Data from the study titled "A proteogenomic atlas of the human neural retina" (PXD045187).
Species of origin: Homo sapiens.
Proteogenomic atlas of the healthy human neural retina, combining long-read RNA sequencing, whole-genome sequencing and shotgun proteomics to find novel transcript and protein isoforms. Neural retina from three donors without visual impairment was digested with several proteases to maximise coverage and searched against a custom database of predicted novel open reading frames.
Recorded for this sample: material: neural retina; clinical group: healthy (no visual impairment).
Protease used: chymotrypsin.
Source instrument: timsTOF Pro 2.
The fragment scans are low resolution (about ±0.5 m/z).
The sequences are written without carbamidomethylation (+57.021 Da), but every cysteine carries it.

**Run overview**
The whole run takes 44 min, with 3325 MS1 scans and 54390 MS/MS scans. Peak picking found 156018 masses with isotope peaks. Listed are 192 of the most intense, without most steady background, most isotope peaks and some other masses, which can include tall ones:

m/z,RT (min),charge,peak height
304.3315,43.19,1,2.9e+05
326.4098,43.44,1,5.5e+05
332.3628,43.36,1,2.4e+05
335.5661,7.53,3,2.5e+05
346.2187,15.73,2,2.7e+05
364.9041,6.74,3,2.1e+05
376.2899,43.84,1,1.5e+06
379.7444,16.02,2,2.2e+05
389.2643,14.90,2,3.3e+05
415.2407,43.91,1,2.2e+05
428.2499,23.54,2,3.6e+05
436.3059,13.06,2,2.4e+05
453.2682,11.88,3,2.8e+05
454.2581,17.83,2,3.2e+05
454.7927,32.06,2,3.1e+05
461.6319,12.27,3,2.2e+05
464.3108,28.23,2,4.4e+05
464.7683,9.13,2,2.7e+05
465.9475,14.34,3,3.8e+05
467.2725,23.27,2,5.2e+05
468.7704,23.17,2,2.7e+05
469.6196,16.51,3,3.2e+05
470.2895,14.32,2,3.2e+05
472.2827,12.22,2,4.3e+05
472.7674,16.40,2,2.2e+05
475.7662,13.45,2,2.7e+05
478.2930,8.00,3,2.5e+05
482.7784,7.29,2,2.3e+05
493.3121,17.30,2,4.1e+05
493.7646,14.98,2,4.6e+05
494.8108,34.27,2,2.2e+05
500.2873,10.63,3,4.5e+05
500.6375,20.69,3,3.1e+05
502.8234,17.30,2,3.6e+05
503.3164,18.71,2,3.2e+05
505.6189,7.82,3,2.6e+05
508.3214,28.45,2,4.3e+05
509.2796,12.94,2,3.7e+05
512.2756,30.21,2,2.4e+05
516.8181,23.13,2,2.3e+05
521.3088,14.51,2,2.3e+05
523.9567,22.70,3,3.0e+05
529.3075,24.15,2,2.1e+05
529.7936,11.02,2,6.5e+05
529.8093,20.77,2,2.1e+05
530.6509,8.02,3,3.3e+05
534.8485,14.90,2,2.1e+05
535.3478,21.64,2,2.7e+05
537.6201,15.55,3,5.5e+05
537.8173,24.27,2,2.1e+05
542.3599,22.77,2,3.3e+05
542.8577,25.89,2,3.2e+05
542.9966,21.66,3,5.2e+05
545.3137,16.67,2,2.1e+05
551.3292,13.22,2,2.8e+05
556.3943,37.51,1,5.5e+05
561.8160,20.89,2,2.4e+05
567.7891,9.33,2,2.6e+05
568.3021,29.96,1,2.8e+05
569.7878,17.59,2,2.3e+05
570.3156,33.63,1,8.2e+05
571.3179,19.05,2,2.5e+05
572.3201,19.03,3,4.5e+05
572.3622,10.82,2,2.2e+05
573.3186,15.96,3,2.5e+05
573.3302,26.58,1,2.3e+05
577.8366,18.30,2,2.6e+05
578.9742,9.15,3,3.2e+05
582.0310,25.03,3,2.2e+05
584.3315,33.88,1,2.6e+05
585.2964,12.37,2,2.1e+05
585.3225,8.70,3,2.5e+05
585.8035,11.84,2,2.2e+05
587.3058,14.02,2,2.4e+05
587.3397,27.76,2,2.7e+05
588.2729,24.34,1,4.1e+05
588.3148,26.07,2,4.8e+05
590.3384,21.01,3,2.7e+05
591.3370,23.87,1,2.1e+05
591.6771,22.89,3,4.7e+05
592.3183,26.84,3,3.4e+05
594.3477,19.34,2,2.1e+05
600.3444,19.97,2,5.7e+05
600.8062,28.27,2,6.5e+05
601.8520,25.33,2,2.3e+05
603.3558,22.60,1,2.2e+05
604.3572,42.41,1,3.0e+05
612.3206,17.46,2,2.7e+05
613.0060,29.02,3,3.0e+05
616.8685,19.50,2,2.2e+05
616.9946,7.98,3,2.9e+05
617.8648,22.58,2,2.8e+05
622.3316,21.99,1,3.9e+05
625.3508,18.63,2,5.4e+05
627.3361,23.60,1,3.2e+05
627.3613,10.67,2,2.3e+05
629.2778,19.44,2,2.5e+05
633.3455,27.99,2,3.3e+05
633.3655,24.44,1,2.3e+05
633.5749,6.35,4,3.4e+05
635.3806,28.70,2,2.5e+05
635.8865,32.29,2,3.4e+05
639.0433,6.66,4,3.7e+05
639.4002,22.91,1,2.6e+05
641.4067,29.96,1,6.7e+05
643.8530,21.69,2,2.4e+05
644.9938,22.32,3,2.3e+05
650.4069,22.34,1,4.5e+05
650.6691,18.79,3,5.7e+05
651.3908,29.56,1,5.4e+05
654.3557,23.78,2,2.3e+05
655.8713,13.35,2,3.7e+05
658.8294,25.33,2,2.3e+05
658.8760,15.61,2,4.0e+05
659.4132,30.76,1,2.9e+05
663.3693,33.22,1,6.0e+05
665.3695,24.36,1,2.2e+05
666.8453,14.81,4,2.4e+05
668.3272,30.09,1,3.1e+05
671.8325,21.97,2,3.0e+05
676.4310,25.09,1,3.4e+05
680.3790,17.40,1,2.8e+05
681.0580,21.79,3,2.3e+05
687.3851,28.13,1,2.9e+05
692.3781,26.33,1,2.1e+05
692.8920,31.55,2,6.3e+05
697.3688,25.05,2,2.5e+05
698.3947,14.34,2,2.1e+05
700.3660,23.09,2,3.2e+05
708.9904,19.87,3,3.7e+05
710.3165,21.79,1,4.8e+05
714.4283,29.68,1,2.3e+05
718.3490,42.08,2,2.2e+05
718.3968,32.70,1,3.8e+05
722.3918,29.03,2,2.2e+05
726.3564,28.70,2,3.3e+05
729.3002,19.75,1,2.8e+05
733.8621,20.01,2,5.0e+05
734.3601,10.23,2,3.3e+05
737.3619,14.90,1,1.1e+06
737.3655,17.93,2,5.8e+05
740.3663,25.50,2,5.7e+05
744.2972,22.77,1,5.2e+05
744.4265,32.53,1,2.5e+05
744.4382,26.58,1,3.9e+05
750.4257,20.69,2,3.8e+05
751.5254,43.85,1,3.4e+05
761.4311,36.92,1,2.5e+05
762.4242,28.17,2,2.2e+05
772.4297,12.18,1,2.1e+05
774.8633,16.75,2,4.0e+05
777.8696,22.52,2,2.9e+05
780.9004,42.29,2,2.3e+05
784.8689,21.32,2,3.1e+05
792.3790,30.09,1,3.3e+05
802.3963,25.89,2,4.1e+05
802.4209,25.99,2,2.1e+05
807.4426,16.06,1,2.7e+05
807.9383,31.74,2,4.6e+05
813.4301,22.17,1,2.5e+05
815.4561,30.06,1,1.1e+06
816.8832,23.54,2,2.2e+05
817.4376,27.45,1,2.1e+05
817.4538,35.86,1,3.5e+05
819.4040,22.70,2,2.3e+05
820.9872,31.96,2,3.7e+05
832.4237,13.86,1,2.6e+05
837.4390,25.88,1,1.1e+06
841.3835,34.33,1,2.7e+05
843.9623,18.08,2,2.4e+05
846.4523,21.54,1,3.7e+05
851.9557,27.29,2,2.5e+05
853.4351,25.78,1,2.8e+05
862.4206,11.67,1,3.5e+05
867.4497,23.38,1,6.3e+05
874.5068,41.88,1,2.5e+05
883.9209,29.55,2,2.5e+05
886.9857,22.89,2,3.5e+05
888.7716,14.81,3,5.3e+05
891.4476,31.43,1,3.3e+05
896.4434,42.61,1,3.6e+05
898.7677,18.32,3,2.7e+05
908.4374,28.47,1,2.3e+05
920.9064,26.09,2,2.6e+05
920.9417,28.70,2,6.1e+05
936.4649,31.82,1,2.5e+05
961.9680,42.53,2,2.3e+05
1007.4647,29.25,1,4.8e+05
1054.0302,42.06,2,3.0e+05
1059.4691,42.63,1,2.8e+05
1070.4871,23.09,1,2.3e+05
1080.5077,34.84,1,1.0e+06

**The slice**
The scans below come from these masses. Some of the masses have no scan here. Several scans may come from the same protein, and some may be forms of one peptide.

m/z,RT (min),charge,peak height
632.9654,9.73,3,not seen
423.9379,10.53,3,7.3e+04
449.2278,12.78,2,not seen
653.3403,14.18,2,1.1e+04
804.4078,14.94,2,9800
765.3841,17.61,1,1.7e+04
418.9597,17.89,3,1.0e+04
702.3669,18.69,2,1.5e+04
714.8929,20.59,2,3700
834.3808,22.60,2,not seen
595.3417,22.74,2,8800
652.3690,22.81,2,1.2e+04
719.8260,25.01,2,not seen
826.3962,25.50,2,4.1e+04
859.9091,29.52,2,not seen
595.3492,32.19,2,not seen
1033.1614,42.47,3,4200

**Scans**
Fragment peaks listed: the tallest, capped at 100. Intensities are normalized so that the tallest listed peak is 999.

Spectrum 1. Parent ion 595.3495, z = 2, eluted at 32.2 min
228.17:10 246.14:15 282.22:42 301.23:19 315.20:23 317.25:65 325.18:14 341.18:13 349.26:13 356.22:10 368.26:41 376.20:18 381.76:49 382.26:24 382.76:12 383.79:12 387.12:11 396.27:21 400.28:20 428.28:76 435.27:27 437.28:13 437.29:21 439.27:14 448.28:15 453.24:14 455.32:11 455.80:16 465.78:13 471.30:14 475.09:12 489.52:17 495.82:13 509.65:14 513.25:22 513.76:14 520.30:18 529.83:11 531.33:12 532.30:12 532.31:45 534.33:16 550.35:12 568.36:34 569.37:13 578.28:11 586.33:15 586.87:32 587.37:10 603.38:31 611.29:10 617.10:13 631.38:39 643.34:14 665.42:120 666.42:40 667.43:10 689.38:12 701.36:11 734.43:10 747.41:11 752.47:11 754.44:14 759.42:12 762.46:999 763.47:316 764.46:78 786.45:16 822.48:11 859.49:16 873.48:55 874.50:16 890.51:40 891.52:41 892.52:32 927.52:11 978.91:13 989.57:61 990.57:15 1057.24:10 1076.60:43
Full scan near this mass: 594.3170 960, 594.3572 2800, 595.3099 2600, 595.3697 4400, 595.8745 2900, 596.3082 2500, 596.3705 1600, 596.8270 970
Assignment: ISVQPPSLHVL
Probability correct: 99%
Next best: none
From: Guanylate kinase (GUK1, Q16774)
Assignments: 762.46 [y7], 763.47 [y7 isotope], 665.42 [y6], 428.28 [b4], 989.57 [y9], 873.48 [y8-NH3], 381.76 [y7++], 1076.60 [y10], 282.22 [b3-H2O], 368.26 [y3], 666.42 [y6 isotope], 890.51 [y8], 568.36 [y5], 874.50 [y8-NH3 isotope], 990.57 [y9 isotope], 569.37 [y5 isotope]

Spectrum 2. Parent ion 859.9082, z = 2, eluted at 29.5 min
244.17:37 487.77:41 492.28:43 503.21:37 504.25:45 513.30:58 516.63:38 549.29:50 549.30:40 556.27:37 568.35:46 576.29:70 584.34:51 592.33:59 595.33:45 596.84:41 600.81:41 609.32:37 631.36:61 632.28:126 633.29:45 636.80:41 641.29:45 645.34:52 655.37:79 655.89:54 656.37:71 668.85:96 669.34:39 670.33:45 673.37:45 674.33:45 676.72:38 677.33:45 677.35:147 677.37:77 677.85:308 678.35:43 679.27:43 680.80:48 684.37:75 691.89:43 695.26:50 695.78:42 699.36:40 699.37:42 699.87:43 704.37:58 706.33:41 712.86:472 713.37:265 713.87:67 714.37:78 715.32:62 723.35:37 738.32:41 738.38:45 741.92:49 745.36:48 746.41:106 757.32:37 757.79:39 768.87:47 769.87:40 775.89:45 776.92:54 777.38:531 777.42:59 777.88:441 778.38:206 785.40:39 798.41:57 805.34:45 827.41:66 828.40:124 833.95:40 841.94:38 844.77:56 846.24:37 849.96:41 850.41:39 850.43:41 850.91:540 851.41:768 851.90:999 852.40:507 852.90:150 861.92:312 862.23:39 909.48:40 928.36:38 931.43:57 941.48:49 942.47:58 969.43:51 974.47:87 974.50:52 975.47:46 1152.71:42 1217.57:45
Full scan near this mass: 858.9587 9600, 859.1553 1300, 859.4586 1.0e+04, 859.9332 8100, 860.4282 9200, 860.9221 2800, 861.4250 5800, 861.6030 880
Assignment: QRDIAAGDFIEHAEF
Probability correct: 98%
Next best: none
From: Guanylate kinase (GUK1, Q16774)
Assignments: 850.91 [precursor-H2O++], 777.38 [b14++], 712.86 [b13++], 677.35 [b12++], 632.28 [y5], 974.47 [b9], 655.37 [b6], 827.41 [b8], 513.30 [b4], 584.34 [b5], 745.36 [y6], 633.29 [y5 isotope], 503.21 [y4], 556.27 [a5]

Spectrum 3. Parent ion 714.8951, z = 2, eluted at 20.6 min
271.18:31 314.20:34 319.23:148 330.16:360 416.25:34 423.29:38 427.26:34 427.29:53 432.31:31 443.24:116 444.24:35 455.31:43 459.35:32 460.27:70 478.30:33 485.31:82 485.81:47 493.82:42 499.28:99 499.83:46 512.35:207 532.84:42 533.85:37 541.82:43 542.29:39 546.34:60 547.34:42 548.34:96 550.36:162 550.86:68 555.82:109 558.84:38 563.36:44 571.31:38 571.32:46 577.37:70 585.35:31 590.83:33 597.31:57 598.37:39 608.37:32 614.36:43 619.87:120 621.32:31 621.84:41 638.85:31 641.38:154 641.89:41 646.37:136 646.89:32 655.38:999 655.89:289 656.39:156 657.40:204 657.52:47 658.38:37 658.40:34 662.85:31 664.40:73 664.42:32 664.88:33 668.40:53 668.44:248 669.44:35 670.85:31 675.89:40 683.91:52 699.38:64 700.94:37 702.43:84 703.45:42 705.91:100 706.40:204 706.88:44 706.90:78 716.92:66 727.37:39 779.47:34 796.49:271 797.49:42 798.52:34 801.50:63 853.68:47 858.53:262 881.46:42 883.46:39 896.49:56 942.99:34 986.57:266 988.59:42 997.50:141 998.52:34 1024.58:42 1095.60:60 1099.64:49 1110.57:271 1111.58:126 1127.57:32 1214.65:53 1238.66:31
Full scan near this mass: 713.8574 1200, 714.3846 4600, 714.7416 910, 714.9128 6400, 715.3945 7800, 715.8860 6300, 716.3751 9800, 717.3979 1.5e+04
Assignment: DVDLQGVRNIKAT
Probability correct: 99%
Next best: none
From: Guanylate kinase (GUK1, Q16774)
Assignments: 655.38 [b12++], 330.16 [b3], 1110.57 [b10], 986.57 [y9], 858.53 [y8], 657.40 [y12++], 550.36 [y10++], 319.23 [y3], 997.50 [b9], 1111.58 [b10 isotope], 619.87 [b11++], 443.24 [b4], 555.82 [b10++], 705.91 [precursor-H2O++], 499.28 [b9++], 702.43 [y6], 699.38 [a7], 801.50 [y7], 546.34 [y5], 1214.65 [y11], 1099.64 [y10], 571.32 [b5], 703.45 [y6 isotope], 883.46 [b8], 727.37 [b7], 444.24 [b4 isotope], 998.52 [b9 isotope], 1238.66 [b11], 432.31 [y4]

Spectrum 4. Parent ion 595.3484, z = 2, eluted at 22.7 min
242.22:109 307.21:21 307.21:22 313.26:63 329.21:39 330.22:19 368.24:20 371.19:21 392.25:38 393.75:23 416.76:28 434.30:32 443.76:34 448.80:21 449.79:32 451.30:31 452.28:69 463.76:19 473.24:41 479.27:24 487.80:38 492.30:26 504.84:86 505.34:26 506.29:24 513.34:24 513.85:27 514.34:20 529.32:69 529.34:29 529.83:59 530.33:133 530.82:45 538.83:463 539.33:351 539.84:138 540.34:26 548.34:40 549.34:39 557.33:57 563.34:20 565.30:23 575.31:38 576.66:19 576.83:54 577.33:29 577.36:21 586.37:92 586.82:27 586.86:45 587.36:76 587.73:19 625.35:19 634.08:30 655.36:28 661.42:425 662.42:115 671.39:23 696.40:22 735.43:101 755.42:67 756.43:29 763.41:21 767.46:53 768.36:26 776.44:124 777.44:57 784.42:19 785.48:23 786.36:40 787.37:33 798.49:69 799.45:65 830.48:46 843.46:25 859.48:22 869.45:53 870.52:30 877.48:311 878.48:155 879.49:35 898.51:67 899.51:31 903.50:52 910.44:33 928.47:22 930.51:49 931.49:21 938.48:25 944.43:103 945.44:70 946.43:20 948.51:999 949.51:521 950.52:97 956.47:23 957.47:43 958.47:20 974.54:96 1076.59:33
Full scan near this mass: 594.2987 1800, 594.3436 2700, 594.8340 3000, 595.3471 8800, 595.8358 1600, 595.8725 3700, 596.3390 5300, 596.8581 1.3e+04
Assignment: IKATDLRPIY
Probability correct: 99%
Next best: none
From: Guanylate kinase (GUK1, Q16774)
Assignments: 948.51 [y8], 949.51 [y8 isotope], 538.83 [y9++], 661.42 [y5], 877.48 [y7], 530.33 [y4-H2O], 776.44 [y6], 662.42 [y5 isotope], 242.22 [b2], 586.37 [precursor-H2O++], 504.84 [b9++], 798.49 [b7], 529.32 [b5], 313.26 [b3], 777.44 [y6 isotope], 930.51 [y8-H2O], 548.34 [y4], 392.25 [y3], 1076.59 [y9], 859.48 [y7-H2O], 625.35 [b6-NH3]

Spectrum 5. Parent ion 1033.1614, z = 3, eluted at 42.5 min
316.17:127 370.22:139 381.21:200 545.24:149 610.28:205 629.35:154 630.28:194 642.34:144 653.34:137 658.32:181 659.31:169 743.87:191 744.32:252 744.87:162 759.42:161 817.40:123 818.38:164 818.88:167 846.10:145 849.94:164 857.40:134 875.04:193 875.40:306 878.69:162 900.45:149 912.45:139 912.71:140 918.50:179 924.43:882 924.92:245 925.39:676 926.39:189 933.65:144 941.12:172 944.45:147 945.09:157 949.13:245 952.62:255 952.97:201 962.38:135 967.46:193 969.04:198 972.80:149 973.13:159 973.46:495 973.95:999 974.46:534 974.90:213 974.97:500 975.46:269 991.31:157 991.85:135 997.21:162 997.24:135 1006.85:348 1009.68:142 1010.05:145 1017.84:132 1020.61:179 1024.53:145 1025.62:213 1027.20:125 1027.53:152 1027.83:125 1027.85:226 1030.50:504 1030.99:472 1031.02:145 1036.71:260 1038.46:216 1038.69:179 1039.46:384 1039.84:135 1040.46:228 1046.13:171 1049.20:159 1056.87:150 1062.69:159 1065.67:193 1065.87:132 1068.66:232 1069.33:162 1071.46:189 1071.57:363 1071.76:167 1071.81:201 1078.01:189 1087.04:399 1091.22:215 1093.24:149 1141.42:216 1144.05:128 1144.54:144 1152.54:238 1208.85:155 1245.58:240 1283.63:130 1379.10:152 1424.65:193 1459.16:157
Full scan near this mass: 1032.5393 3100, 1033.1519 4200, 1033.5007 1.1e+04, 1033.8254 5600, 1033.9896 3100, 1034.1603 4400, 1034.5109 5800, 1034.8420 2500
Assignment: AAAQADMESSKEPGLFDVVIINDSLDQAY
Probability correct: 99%
Next best: none
From: Guanylate kinase (GUK1, Q16774)
Assignments: 973.95 [b19++], 924.43 [b18++], 1030.50 [b20++], 1087.04 [b21++], 875.40 [b9], 1068.66 [y19++], 1038.46 [y9], 610.28 [b12++], 381.21 [y3], 875.04 [b17++], 743.87 [b15++], 944.45 [b10-H2O], 962.38 [b10], 1144.05 [b22++], 817.40 [b16++]

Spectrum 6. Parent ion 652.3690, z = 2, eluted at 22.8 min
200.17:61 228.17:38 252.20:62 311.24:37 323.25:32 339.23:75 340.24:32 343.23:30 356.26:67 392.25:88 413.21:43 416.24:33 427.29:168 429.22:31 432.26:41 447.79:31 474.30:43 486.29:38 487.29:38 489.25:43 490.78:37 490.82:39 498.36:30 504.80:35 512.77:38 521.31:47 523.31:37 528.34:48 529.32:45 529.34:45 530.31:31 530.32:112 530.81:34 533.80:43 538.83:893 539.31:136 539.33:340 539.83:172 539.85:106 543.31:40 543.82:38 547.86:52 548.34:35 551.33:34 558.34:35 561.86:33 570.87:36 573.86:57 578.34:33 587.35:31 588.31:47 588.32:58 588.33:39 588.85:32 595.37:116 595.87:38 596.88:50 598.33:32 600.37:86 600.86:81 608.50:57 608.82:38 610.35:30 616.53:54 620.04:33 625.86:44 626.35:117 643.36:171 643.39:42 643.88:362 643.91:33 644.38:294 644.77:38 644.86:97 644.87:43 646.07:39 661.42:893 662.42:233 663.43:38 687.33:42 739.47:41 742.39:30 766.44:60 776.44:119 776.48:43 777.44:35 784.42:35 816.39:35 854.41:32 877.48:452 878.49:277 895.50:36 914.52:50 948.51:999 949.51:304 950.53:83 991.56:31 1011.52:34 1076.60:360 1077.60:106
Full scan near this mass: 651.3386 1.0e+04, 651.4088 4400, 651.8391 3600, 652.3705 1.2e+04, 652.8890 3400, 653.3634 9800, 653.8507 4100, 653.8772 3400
Against scan 4, this peptide measures about 114.04 Da heavier. The peaks in common include scan 4's y3, y4, y5, y6, y7, y8, y9 and y9++. Moved by the same mass: scan 4's b2 to 356.26 (b3 here), b3 to 427.29 (b4 here).
Assignment: NIKATDLRPIY
Probability correct: 99%
Next best: none
From: Guanylate kinase (GUK1, Q16774)
Assignments: 948.51 [y8], 538.83 [y9++], 661.42 [y5], 877.48 [y7], 1076.60 [y9], 949.51 [y8 isotope], 878.49 [y7 isotope], 662.42 [y5 isotope], 427.29 [b4], 776.44 [y6], 626.35 [b6-NH3], 595.37 [y10++], 530.32 [y4-H2O], 1077.60 [y9 isotope], 392.25 [y3], 339.23 [b3-NH3], 356.26 [b3], 200.17 [a2], 528.34 [b5], 739.47 [b7-NH3], 228.17 [b2], 895.50 [b8-NH3], 548.34 [y4], 991.56 [b9-H2O]

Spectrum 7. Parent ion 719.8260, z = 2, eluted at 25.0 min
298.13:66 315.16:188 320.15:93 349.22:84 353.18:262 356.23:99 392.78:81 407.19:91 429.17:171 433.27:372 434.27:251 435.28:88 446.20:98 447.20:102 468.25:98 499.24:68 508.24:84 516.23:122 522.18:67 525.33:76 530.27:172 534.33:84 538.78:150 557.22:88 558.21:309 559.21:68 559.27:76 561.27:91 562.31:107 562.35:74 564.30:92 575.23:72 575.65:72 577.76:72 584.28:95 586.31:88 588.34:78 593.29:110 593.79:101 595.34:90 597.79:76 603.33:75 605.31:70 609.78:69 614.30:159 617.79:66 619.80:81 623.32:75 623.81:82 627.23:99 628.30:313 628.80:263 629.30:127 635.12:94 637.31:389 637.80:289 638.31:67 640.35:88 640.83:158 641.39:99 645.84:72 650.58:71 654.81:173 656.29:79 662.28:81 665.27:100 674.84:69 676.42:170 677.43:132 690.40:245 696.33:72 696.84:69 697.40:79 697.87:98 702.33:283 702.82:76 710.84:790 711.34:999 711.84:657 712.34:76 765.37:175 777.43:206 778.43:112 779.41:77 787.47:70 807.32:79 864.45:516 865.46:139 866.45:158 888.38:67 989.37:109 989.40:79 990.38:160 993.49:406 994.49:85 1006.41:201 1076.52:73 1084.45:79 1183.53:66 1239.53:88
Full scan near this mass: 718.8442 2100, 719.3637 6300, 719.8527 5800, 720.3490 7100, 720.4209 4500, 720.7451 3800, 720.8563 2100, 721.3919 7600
Assignment: QADMESSKEPGLF
Probability correct: 99%
Next best: none
From: Guanylate kinase (GUK1, Q16774)
Assignments: 710.84 [precursor-H2O++], 864.45 [y8], 993.49 [y9], 637.31 [b12++], 433.27 [y4], 558.21 [b5-NH3], 690.40 [y6], 777.43 [y7], 1006.41 [b9], 315.16 [b3], 429.17 [b4-NH3], 865.46 [y8 isotope], 778.43 [y7 isotope], 989.37 [b9-NH3], 562.31 [y5], 446.20 [b4], 1239.53 [y11], 557.22 [b5-H2O], 994.49 [y9 isotope], 662.28 [b6], 575.23 [b5], 559.21 [b5-NH3 isotope], 298.13 [b3-NH3]

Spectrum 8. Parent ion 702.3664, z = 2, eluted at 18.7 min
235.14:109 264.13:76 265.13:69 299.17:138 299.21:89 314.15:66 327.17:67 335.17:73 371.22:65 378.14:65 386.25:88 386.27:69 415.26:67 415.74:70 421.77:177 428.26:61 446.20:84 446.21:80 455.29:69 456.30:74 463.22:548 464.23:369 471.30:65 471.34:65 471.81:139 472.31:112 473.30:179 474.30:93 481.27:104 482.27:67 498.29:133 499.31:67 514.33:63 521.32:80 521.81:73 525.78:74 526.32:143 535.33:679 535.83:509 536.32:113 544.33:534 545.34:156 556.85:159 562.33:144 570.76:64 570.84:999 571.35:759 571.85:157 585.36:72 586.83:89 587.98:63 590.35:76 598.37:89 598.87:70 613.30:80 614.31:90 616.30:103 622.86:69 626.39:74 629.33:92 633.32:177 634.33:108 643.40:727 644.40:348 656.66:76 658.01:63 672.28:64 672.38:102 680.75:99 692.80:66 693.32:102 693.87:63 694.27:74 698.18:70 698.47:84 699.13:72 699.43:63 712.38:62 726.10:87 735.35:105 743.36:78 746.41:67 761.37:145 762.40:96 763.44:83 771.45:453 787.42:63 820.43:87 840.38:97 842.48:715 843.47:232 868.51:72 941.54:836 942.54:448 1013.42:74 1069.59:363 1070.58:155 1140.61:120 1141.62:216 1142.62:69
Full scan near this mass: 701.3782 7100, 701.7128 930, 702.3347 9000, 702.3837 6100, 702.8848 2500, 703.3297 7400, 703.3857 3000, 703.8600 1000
Assignment: GTSKVAVQAVQAMN
Probability correct: 99%
Next best: none
From: Guanylate kinase (GUK1, Q16774)
Assignments: 570.84 [b12++], 941.54 [b10], 643.40 [b7], 842.48 [b9], 535.33 [b11++], 463.22 [y4], 544.33 [b6], 771.45 [b8], 942.54 [b10 isotope], 1069.59 [b11], 644.40 [b7 isotope], 843.47 [b9 isotope], 1141.62 [y11-NH3], 473.30 [b5], 633.32 [y6], 545.34 [b6 isotope], 1070.58 [b11 isotope], 761.37 [y7], 562.33 [y5], 526.32 [b6-H2O], 1140.61 [b12], 616.30 [y6-NH3], 693.32 [precursor-H2O++], 386.25 [b8++], 446.20 [y4-NH3], 264.13 [y2], 456.30 [b5-NH3], 626.39 [b7-NH3], 335.17 [y3], 455.29 [b5-H2O], 1142.62 [y11-NH3 isotope]

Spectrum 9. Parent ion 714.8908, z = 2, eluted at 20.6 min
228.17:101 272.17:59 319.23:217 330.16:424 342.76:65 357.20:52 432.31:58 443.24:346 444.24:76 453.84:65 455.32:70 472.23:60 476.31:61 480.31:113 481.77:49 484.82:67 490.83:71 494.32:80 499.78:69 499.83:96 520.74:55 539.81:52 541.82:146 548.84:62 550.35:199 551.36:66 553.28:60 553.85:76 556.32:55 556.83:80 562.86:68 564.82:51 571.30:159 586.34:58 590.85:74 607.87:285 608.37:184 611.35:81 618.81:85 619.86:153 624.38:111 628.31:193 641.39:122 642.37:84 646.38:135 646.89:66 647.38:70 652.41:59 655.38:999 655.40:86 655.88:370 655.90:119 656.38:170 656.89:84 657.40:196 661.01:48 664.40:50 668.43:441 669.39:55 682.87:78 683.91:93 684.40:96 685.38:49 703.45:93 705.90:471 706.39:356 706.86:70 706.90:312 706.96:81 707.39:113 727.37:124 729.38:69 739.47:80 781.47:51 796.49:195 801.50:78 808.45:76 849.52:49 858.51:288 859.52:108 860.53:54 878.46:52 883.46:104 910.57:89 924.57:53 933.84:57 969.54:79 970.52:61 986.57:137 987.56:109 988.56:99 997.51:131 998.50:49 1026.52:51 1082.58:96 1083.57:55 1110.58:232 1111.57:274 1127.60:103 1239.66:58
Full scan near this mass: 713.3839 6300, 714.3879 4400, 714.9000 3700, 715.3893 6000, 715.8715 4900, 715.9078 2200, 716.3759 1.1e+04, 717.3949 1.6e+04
Same precursor as scan 3 and at about the same time. Shared peaks include scan 3's b12++, y3, y4, y7, y8, y9, y10++ and y12++.
Assignment: DVDLQGVRNIKAT
Probability correct: 99%
Next best: none
From: Guanylate kinase (GUK1, Q16774)
Assignments: 655.38 [b12++], 705.90 [precursor-H2O++], 330.16 [b3], 443.24 [b4], 858.51 [y8], 607.87 [y11++], 1110.58 [b10], 319.23 [y3], 550.35 [y10++], 657.40 [y12++], 628.31 [b6], 571.30 [b5], 619.86 [b11++], 986.57 [y9], 997.51 [b9], 727.37 [b7], 987.56 [y9 isotope], 859.52 [y8 isotope], 883.46 [b8], 684.40 [y6-H2O], 1082.58 [a10 or y10-NH3], 801.50 [y7], 444.24 [b4 isotope], 553.28 [b5-H2O], 432.31 [y4], 998.50 [b9 isotope]

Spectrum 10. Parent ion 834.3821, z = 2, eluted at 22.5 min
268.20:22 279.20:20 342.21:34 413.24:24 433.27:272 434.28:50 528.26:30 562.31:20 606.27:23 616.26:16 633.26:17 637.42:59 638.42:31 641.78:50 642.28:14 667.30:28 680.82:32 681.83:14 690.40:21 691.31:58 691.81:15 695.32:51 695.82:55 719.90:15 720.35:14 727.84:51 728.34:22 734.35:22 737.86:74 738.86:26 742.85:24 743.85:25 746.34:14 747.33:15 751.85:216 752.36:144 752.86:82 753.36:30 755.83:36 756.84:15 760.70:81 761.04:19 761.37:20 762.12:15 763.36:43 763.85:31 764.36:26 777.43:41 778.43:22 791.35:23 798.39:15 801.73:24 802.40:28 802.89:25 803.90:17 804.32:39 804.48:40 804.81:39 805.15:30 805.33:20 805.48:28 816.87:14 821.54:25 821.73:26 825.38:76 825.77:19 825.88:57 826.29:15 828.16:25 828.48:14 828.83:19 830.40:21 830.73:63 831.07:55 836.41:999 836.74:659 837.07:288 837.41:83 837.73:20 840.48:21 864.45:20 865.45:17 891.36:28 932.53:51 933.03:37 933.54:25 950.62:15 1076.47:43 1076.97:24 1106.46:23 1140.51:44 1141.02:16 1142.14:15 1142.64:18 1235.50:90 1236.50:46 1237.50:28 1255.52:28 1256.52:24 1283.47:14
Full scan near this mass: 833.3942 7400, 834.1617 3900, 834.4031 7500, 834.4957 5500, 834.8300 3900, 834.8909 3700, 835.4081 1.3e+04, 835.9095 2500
Compared with scan 7, the neutral mass is about 229.11 Da heavier. Shared peaks include scan 7's y4, y5, y6 and y7. Shifted by that mass, divided by the ion's charge: scan 7's b5 to 804.48 (b8 here), b6 to 891.36 (b9 here), b9 to 1235.50 (b12 here), b12++ to 751.85 (b15++ here).
Assignment: AAAQADM[Oxidation]ESSKEPGLF
Probability correct: 99%
Next best: none
From: Guanylate kinase (GUK1, Q16774)
Assignments: 433.27 [y4], 751.85 [b15++], 1235.50 [b12], 434.28 [y4 isotope], 1236.50 [b12 isotope], 1140.51 [y10], 777.43 [y7], 804.48 [b8], 342.21 [b4], 528.26 [b6], 891.36 [b9], 1255.52 [y11], 413.24 [b5], 1256.52 [y11 isotope], 1106.46 [b11], 778.43 [y7 isotope], 690.40 [y6], 279.20 [y2], 562.31 [y5]

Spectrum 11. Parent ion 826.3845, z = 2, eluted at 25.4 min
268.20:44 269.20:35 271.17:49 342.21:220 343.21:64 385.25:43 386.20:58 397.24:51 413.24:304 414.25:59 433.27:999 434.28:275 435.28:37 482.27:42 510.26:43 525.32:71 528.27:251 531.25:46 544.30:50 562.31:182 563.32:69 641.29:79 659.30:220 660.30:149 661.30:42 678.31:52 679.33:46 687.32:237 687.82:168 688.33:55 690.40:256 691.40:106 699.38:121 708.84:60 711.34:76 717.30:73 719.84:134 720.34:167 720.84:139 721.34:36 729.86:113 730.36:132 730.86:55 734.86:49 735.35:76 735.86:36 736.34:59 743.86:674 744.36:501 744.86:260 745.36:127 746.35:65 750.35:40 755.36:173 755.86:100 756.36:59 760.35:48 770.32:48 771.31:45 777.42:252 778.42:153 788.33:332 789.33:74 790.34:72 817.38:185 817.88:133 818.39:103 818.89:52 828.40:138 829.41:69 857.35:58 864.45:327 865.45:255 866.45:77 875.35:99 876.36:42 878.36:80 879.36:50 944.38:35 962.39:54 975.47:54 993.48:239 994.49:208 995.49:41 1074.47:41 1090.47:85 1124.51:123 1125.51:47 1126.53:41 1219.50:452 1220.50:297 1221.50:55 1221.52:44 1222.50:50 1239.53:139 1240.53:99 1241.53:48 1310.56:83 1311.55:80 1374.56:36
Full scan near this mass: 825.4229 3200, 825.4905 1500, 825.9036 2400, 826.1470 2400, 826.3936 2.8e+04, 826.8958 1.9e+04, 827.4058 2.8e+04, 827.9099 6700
Compared with scan 10, this peptide measures about 16.00 Da lighter. Shared peaks include that scan's b4, b5, b6, y4, y5, y6 and y7. Moved by the same mass, divided by the ion's charge: scan 10's b8 to 788.33, b9 to 875.35, b11 to 1090.47, b12 to 1219.50, b15++ to 743.86.
Assignment: AAAQADMESSKEPGLF
Probability correct: 99%
Next best: none
From: Guanylate kinase (GUK1, Q16774)
Assignments: 433.27 [y4], 743.86 [b15++], 1219.50 [b12], 788.33 [b8], 864.45 [y8], 413.24 [b5], 1220.50 [b12 isotope], 434.28 [y4 isotope], 690.40 [y6], 777.42 [y7], 528.27 [b6], 993.48 [y9], 687.32 [b14++], 342.21 [b4], 659.30 [b7], 817.38 [precursor-H2O++], 562.31 [y5], 755.36 [y14++], 778.42 [y7 isotope], 1239.53 [y11], 719.84 [y13++], 1124.51 [y10], 691.40 [y6 isotope], 1240.53 [y11 isotope], 875.35 [b9], 1090.47 [b11], 1310.56 [y12], 1311.55 [y12 isotope], 641.29 [b7-H2O], 789.33 [b8 isotope], 563.32 [y5 isotope], 414.25 [b5 isotope], 857.35 [b9-H2O], 962.39 [b10], 975.47 [y9-H2O], 544.30 [y5-H2O], 770.32 [b8-H2O], 1125.51 [y10 isotope], 510.26 [b6-H2O], 385.25 [a5], 876.36 [b9 isotope], 944.38 [b10-H2O]

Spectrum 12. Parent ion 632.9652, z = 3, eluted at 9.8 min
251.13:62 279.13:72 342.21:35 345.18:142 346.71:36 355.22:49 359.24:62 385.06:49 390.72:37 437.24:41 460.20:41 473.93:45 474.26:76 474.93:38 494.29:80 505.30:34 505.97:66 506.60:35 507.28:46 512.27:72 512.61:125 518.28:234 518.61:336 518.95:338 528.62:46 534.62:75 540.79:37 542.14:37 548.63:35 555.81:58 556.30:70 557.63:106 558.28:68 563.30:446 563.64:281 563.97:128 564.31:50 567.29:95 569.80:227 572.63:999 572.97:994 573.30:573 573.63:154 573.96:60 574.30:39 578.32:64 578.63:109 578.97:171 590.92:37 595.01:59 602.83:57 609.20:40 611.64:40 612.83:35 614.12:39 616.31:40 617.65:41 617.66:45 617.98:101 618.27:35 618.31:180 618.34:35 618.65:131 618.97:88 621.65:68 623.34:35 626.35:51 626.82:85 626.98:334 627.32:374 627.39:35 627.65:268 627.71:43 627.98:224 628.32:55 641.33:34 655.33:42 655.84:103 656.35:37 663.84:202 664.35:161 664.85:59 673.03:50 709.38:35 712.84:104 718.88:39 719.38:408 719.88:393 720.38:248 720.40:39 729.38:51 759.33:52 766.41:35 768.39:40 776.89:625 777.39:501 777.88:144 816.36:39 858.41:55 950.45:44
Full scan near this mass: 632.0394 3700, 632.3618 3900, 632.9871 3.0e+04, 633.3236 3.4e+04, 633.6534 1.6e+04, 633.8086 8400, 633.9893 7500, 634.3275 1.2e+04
Assignment: TTRNPRPGEENGKDYY
Probability correct: 99%
Next best: none
From: Guanylate kinase (GUK1, Q16774)
Assignments: 572.63 [b15+++], 776.89 [b14++], 719.38 [b13++], 518.61 [b14+++], 569.80 [b10++], 664.35 [y11++], 345.18 [y2], 712.84 [y12++], 617.98 [b11-H2O++], 626.82 [b11++], 359.24 [b3], 759.33 [y6], 460.20 [y3]

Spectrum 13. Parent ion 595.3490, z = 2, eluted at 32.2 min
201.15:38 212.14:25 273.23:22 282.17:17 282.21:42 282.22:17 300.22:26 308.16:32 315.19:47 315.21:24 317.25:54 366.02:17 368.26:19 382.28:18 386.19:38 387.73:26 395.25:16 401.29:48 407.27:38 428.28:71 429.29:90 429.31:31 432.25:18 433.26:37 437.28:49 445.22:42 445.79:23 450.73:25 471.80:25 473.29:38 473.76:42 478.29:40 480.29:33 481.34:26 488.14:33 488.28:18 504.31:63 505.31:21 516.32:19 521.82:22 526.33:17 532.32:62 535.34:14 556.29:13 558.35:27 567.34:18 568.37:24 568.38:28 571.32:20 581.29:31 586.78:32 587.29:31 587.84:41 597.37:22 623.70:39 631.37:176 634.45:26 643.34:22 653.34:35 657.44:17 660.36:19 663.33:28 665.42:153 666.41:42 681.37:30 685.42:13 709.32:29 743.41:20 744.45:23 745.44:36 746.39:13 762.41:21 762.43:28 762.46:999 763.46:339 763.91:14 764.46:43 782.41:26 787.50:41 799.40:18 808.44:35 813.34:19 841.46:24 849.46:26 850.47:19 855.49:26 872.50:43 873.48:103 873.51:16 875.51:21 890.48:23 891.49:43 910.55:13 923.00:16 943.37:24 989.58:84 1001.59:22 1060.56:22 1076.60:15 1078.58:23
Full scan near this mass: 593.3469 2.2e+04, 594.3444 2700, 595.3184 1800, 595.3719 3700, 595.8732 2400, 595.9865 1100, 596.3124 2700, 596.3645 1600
Same precursor as scan 1 and at about the same time. The peaks in common include scan 1's b4, y5, y6, y7, y8 and y9.
Assignment: ISVQPPSLHVL
Probability correct: 99%
Next best: none
From: Guanylate kinase (GUK1, Q16774)
Assignments: 762.46 [y7], 763.46 [y7 isotope], 665.42 [y6], 873.48 [y8-NH3], 989.58 [y9], 428.28 [b4], 872.50 [y8-H2O], 282.21 [b3-H2O], 666.41 [y6 isotope], 201.15 [b2], 709.32 [b7], 568.38 [y5], 300.22 [b3], 890.48 [y8], 744.45 [y7-H2O]

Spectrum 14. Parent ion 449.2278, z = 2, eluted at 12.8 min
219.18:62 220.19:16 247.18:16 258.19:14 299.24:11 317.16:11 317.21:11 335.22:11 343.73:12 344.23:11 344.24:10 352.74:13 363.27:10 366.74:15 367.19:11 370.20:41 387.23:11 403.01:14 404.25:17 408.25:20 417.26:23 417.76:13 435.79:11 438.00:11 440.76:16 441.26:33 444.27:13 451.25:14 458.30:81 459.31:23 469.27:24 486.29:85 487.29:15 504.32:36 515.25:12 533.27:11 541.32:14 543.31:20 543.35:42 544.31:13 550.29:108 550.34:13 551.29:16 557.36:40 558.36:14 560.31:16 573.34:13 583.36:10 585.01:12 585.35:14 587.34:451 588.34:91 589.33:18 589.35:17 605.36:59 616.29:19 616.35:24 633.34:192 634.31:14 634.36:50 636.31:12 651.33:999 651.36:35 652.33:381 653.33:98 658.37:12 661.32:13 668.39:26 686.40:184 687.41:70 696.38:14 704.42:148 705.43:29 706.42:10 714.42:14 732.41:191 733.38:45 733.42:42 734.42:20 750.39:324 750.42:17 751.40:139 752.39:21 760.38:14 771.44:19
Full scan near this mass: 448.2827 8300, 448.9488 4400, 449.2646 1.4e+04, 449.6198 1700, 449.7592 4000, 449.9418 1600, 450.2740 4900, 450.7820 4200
Assignment: FVTREVM[Oxidation]
Probability correct: 99%
Next best: none
From: Guanylate kinase (GUK1, Q16774)
Assignments: 651.33 [y5], 750.39 [y6], 633.34 [b5], 732.41 [b6], 704.42 [a6], 550.29 [y4], 486.29 [b4-H2O], 219.18 [a2], 605.36 [a5], 504.32 [b4], 616.35 [b5-NH3]

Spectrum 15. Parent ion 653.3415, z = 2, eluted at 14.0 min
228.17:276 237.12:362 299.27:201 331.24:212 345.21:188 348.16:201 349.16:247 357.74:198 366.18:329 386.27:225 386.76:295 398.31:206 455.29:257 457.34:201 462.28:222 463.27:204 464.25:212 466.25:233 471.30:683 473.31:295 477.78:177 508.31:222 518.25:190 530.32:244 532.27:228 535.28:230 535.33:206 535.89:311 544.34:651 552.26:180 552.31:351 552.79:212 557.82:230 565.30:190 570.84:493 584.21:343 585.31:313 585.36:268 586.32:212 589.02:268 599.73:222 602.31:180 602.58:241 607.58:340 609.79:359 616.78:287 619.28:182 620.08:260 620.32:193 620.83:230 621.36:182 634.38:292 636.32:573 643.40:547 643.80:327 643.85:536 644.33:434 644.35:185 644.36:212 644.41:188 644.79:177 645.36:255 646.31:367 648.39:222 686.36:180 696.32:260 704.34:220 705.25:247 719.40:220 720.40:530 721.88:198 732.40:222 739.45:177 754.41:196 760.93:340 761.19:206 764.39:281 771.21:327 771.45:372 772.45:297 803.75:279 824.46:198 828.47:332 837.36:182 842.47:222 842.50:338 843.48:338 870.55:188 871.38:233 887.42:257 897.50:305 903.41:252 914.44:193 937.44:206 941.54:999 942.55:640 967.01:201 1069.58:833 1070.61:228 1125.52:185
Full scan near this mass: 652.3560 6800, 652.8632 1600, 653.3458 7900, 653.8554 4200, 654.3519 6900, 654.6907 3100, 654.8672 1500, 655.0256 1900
Against scan 8, the neutral mass is about 98.05 Da lighter. Recurring here: that scan's b5, b6, b7, b8, b9, b10, b11 and b12++. Moved by the same mass: that scan's y3 to 237.12 (y2 here), y5 to 464.25 (y4 here), y6 to 535.28 (y5 here).
Assignment: GTSKVAVQAVQAM[Oxidation]
Probability correct: 99%
Next best: none
From: Guanylate kinase (GUK1, Q16774)
Assignments: 941.54 [b10], 1069.58 [b11], 471.30 [b10++], 544.34 [b6], 942.55 [b10 isotope], 643.40 [b7], 570.84 [b12++], 771.45 [b8], 237.12 [y2], 842.50 [b9], 473.31 [b5], 228.17 [b3-H2O], 455.29 [b5-H2O], 535.28 [y5], 1070.61 [b11 isotope], 464.25 [y4], 644.36 [precursor-H2O++], 348.16 [y3-NH3], 824.46 [b9-H2O], 754.41 [b8-NH3], 518.25 [y5-NH3]

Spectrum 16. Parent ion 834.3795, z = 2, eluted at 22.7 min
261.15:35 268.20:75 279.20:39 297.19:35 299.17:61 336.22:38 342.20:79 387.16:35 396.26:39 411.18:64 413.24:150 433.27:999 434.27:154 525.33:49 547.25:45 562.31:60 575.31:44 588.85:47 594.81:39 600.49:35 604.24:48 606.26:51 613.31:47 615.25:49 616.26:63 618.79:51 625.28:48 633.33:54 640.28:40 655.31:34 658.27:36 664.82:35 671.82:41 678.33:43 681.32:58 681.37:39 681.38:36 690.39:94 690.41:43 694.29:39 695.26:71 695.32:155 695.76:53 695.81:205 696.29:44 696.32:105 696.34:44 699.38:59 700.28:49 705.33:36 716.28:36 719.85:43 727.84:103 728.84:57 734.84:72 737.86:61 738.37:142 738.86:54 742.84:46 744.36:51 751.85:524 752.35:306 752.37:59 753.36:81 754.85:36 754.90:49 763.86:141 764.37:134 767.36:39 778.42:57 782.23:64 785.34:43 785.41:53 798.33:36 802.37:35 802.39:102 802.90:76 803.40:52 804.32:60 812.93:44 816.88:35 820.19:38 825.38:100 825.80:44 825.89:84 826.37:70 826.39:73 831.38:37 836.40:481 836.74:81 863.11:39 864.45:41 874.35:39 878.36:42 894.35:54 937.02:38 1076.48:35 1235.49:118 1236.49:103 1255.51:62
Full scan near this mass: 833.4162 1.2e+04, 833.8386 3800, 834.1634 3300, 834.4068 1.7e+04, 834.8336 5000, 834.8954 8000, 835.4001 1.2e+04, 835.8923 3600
The same precursor as scan 10 and at about the same time. Shared peaks include scan 10's b8, b12, b15++, y2, y4, y5, y6 and y11.
Assignment: AAAQADM[Oxidation]ESSKEPGLF
Probability correct: 99%
Next best: none
From: Guanylate kinase (GUK1, Q16774)
Assignments: 433.27 [y4], 751.85 [b15++], 695.32 [b14++], 434.27 [y4 isotope], 413.24 [b5], 1235.49 [b12], 727.84 [y13++], 1236.49 [b12 isotope], 825.38 [precursor-H2O++], 690.39 [y6], 342.20 [b4], 1255.51 [y11], 804.32 [b8], 562.31 [y5], 864.45 [y8], 279.20 [y2], 396.26 [b5-NH3], 874.35 [b9-NH3], 336.22 [y3], 658.27 [b7-NH3], 261.15 [y2-H2O]

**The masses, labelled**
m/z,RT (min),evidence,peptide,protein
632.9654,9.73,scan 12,TTRNPRPGEENGKDYY,GUK1
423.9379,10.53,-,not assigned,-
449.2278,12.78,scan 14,FVTREVM[Oxidation],GUK1
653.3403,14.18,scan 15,GTSKVAVQAVQAM[Oxidation],GUK1
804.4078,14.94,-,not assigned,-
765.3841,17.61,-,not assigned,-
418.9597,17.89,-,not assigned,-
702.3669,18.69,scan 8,GTSKVAVQAVQAMN,GUK1
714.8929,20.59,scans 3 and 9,DVDLQGVRNIKAT,GUK1
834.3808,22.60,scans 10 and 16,AAAQADM[Oxidation]ESSKEPGLF,GUK1
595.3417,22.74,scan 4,IKATDLRPIY,GUK1
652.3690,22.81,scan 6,NIKATDLRPIY,GUK1
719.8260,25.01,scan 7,QADMESSKEPGLF,GUK1
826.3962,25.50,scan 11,AAAQADMESSKEPGLF,GUK1
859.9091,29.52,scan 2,QRDIAAGDFIEHAEF,GUK1
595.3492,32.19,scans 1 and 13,ISVQPPSLHVL,GUK1
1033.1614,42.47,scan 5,AAAQADMESSKEPGLFDVVIINDSLDQAY,GUK1

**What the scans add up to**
- Scans 1, 2, 3, 4, 5, 6, 7, 8, 9, 10, 11, 12, 13, 14, 15 and 16: 12 peptides of Guanylate kinase (GUK1, Q16774). These scans cover residues 39-76, 82-95, 101-130 and 150-178 of its 197 residues.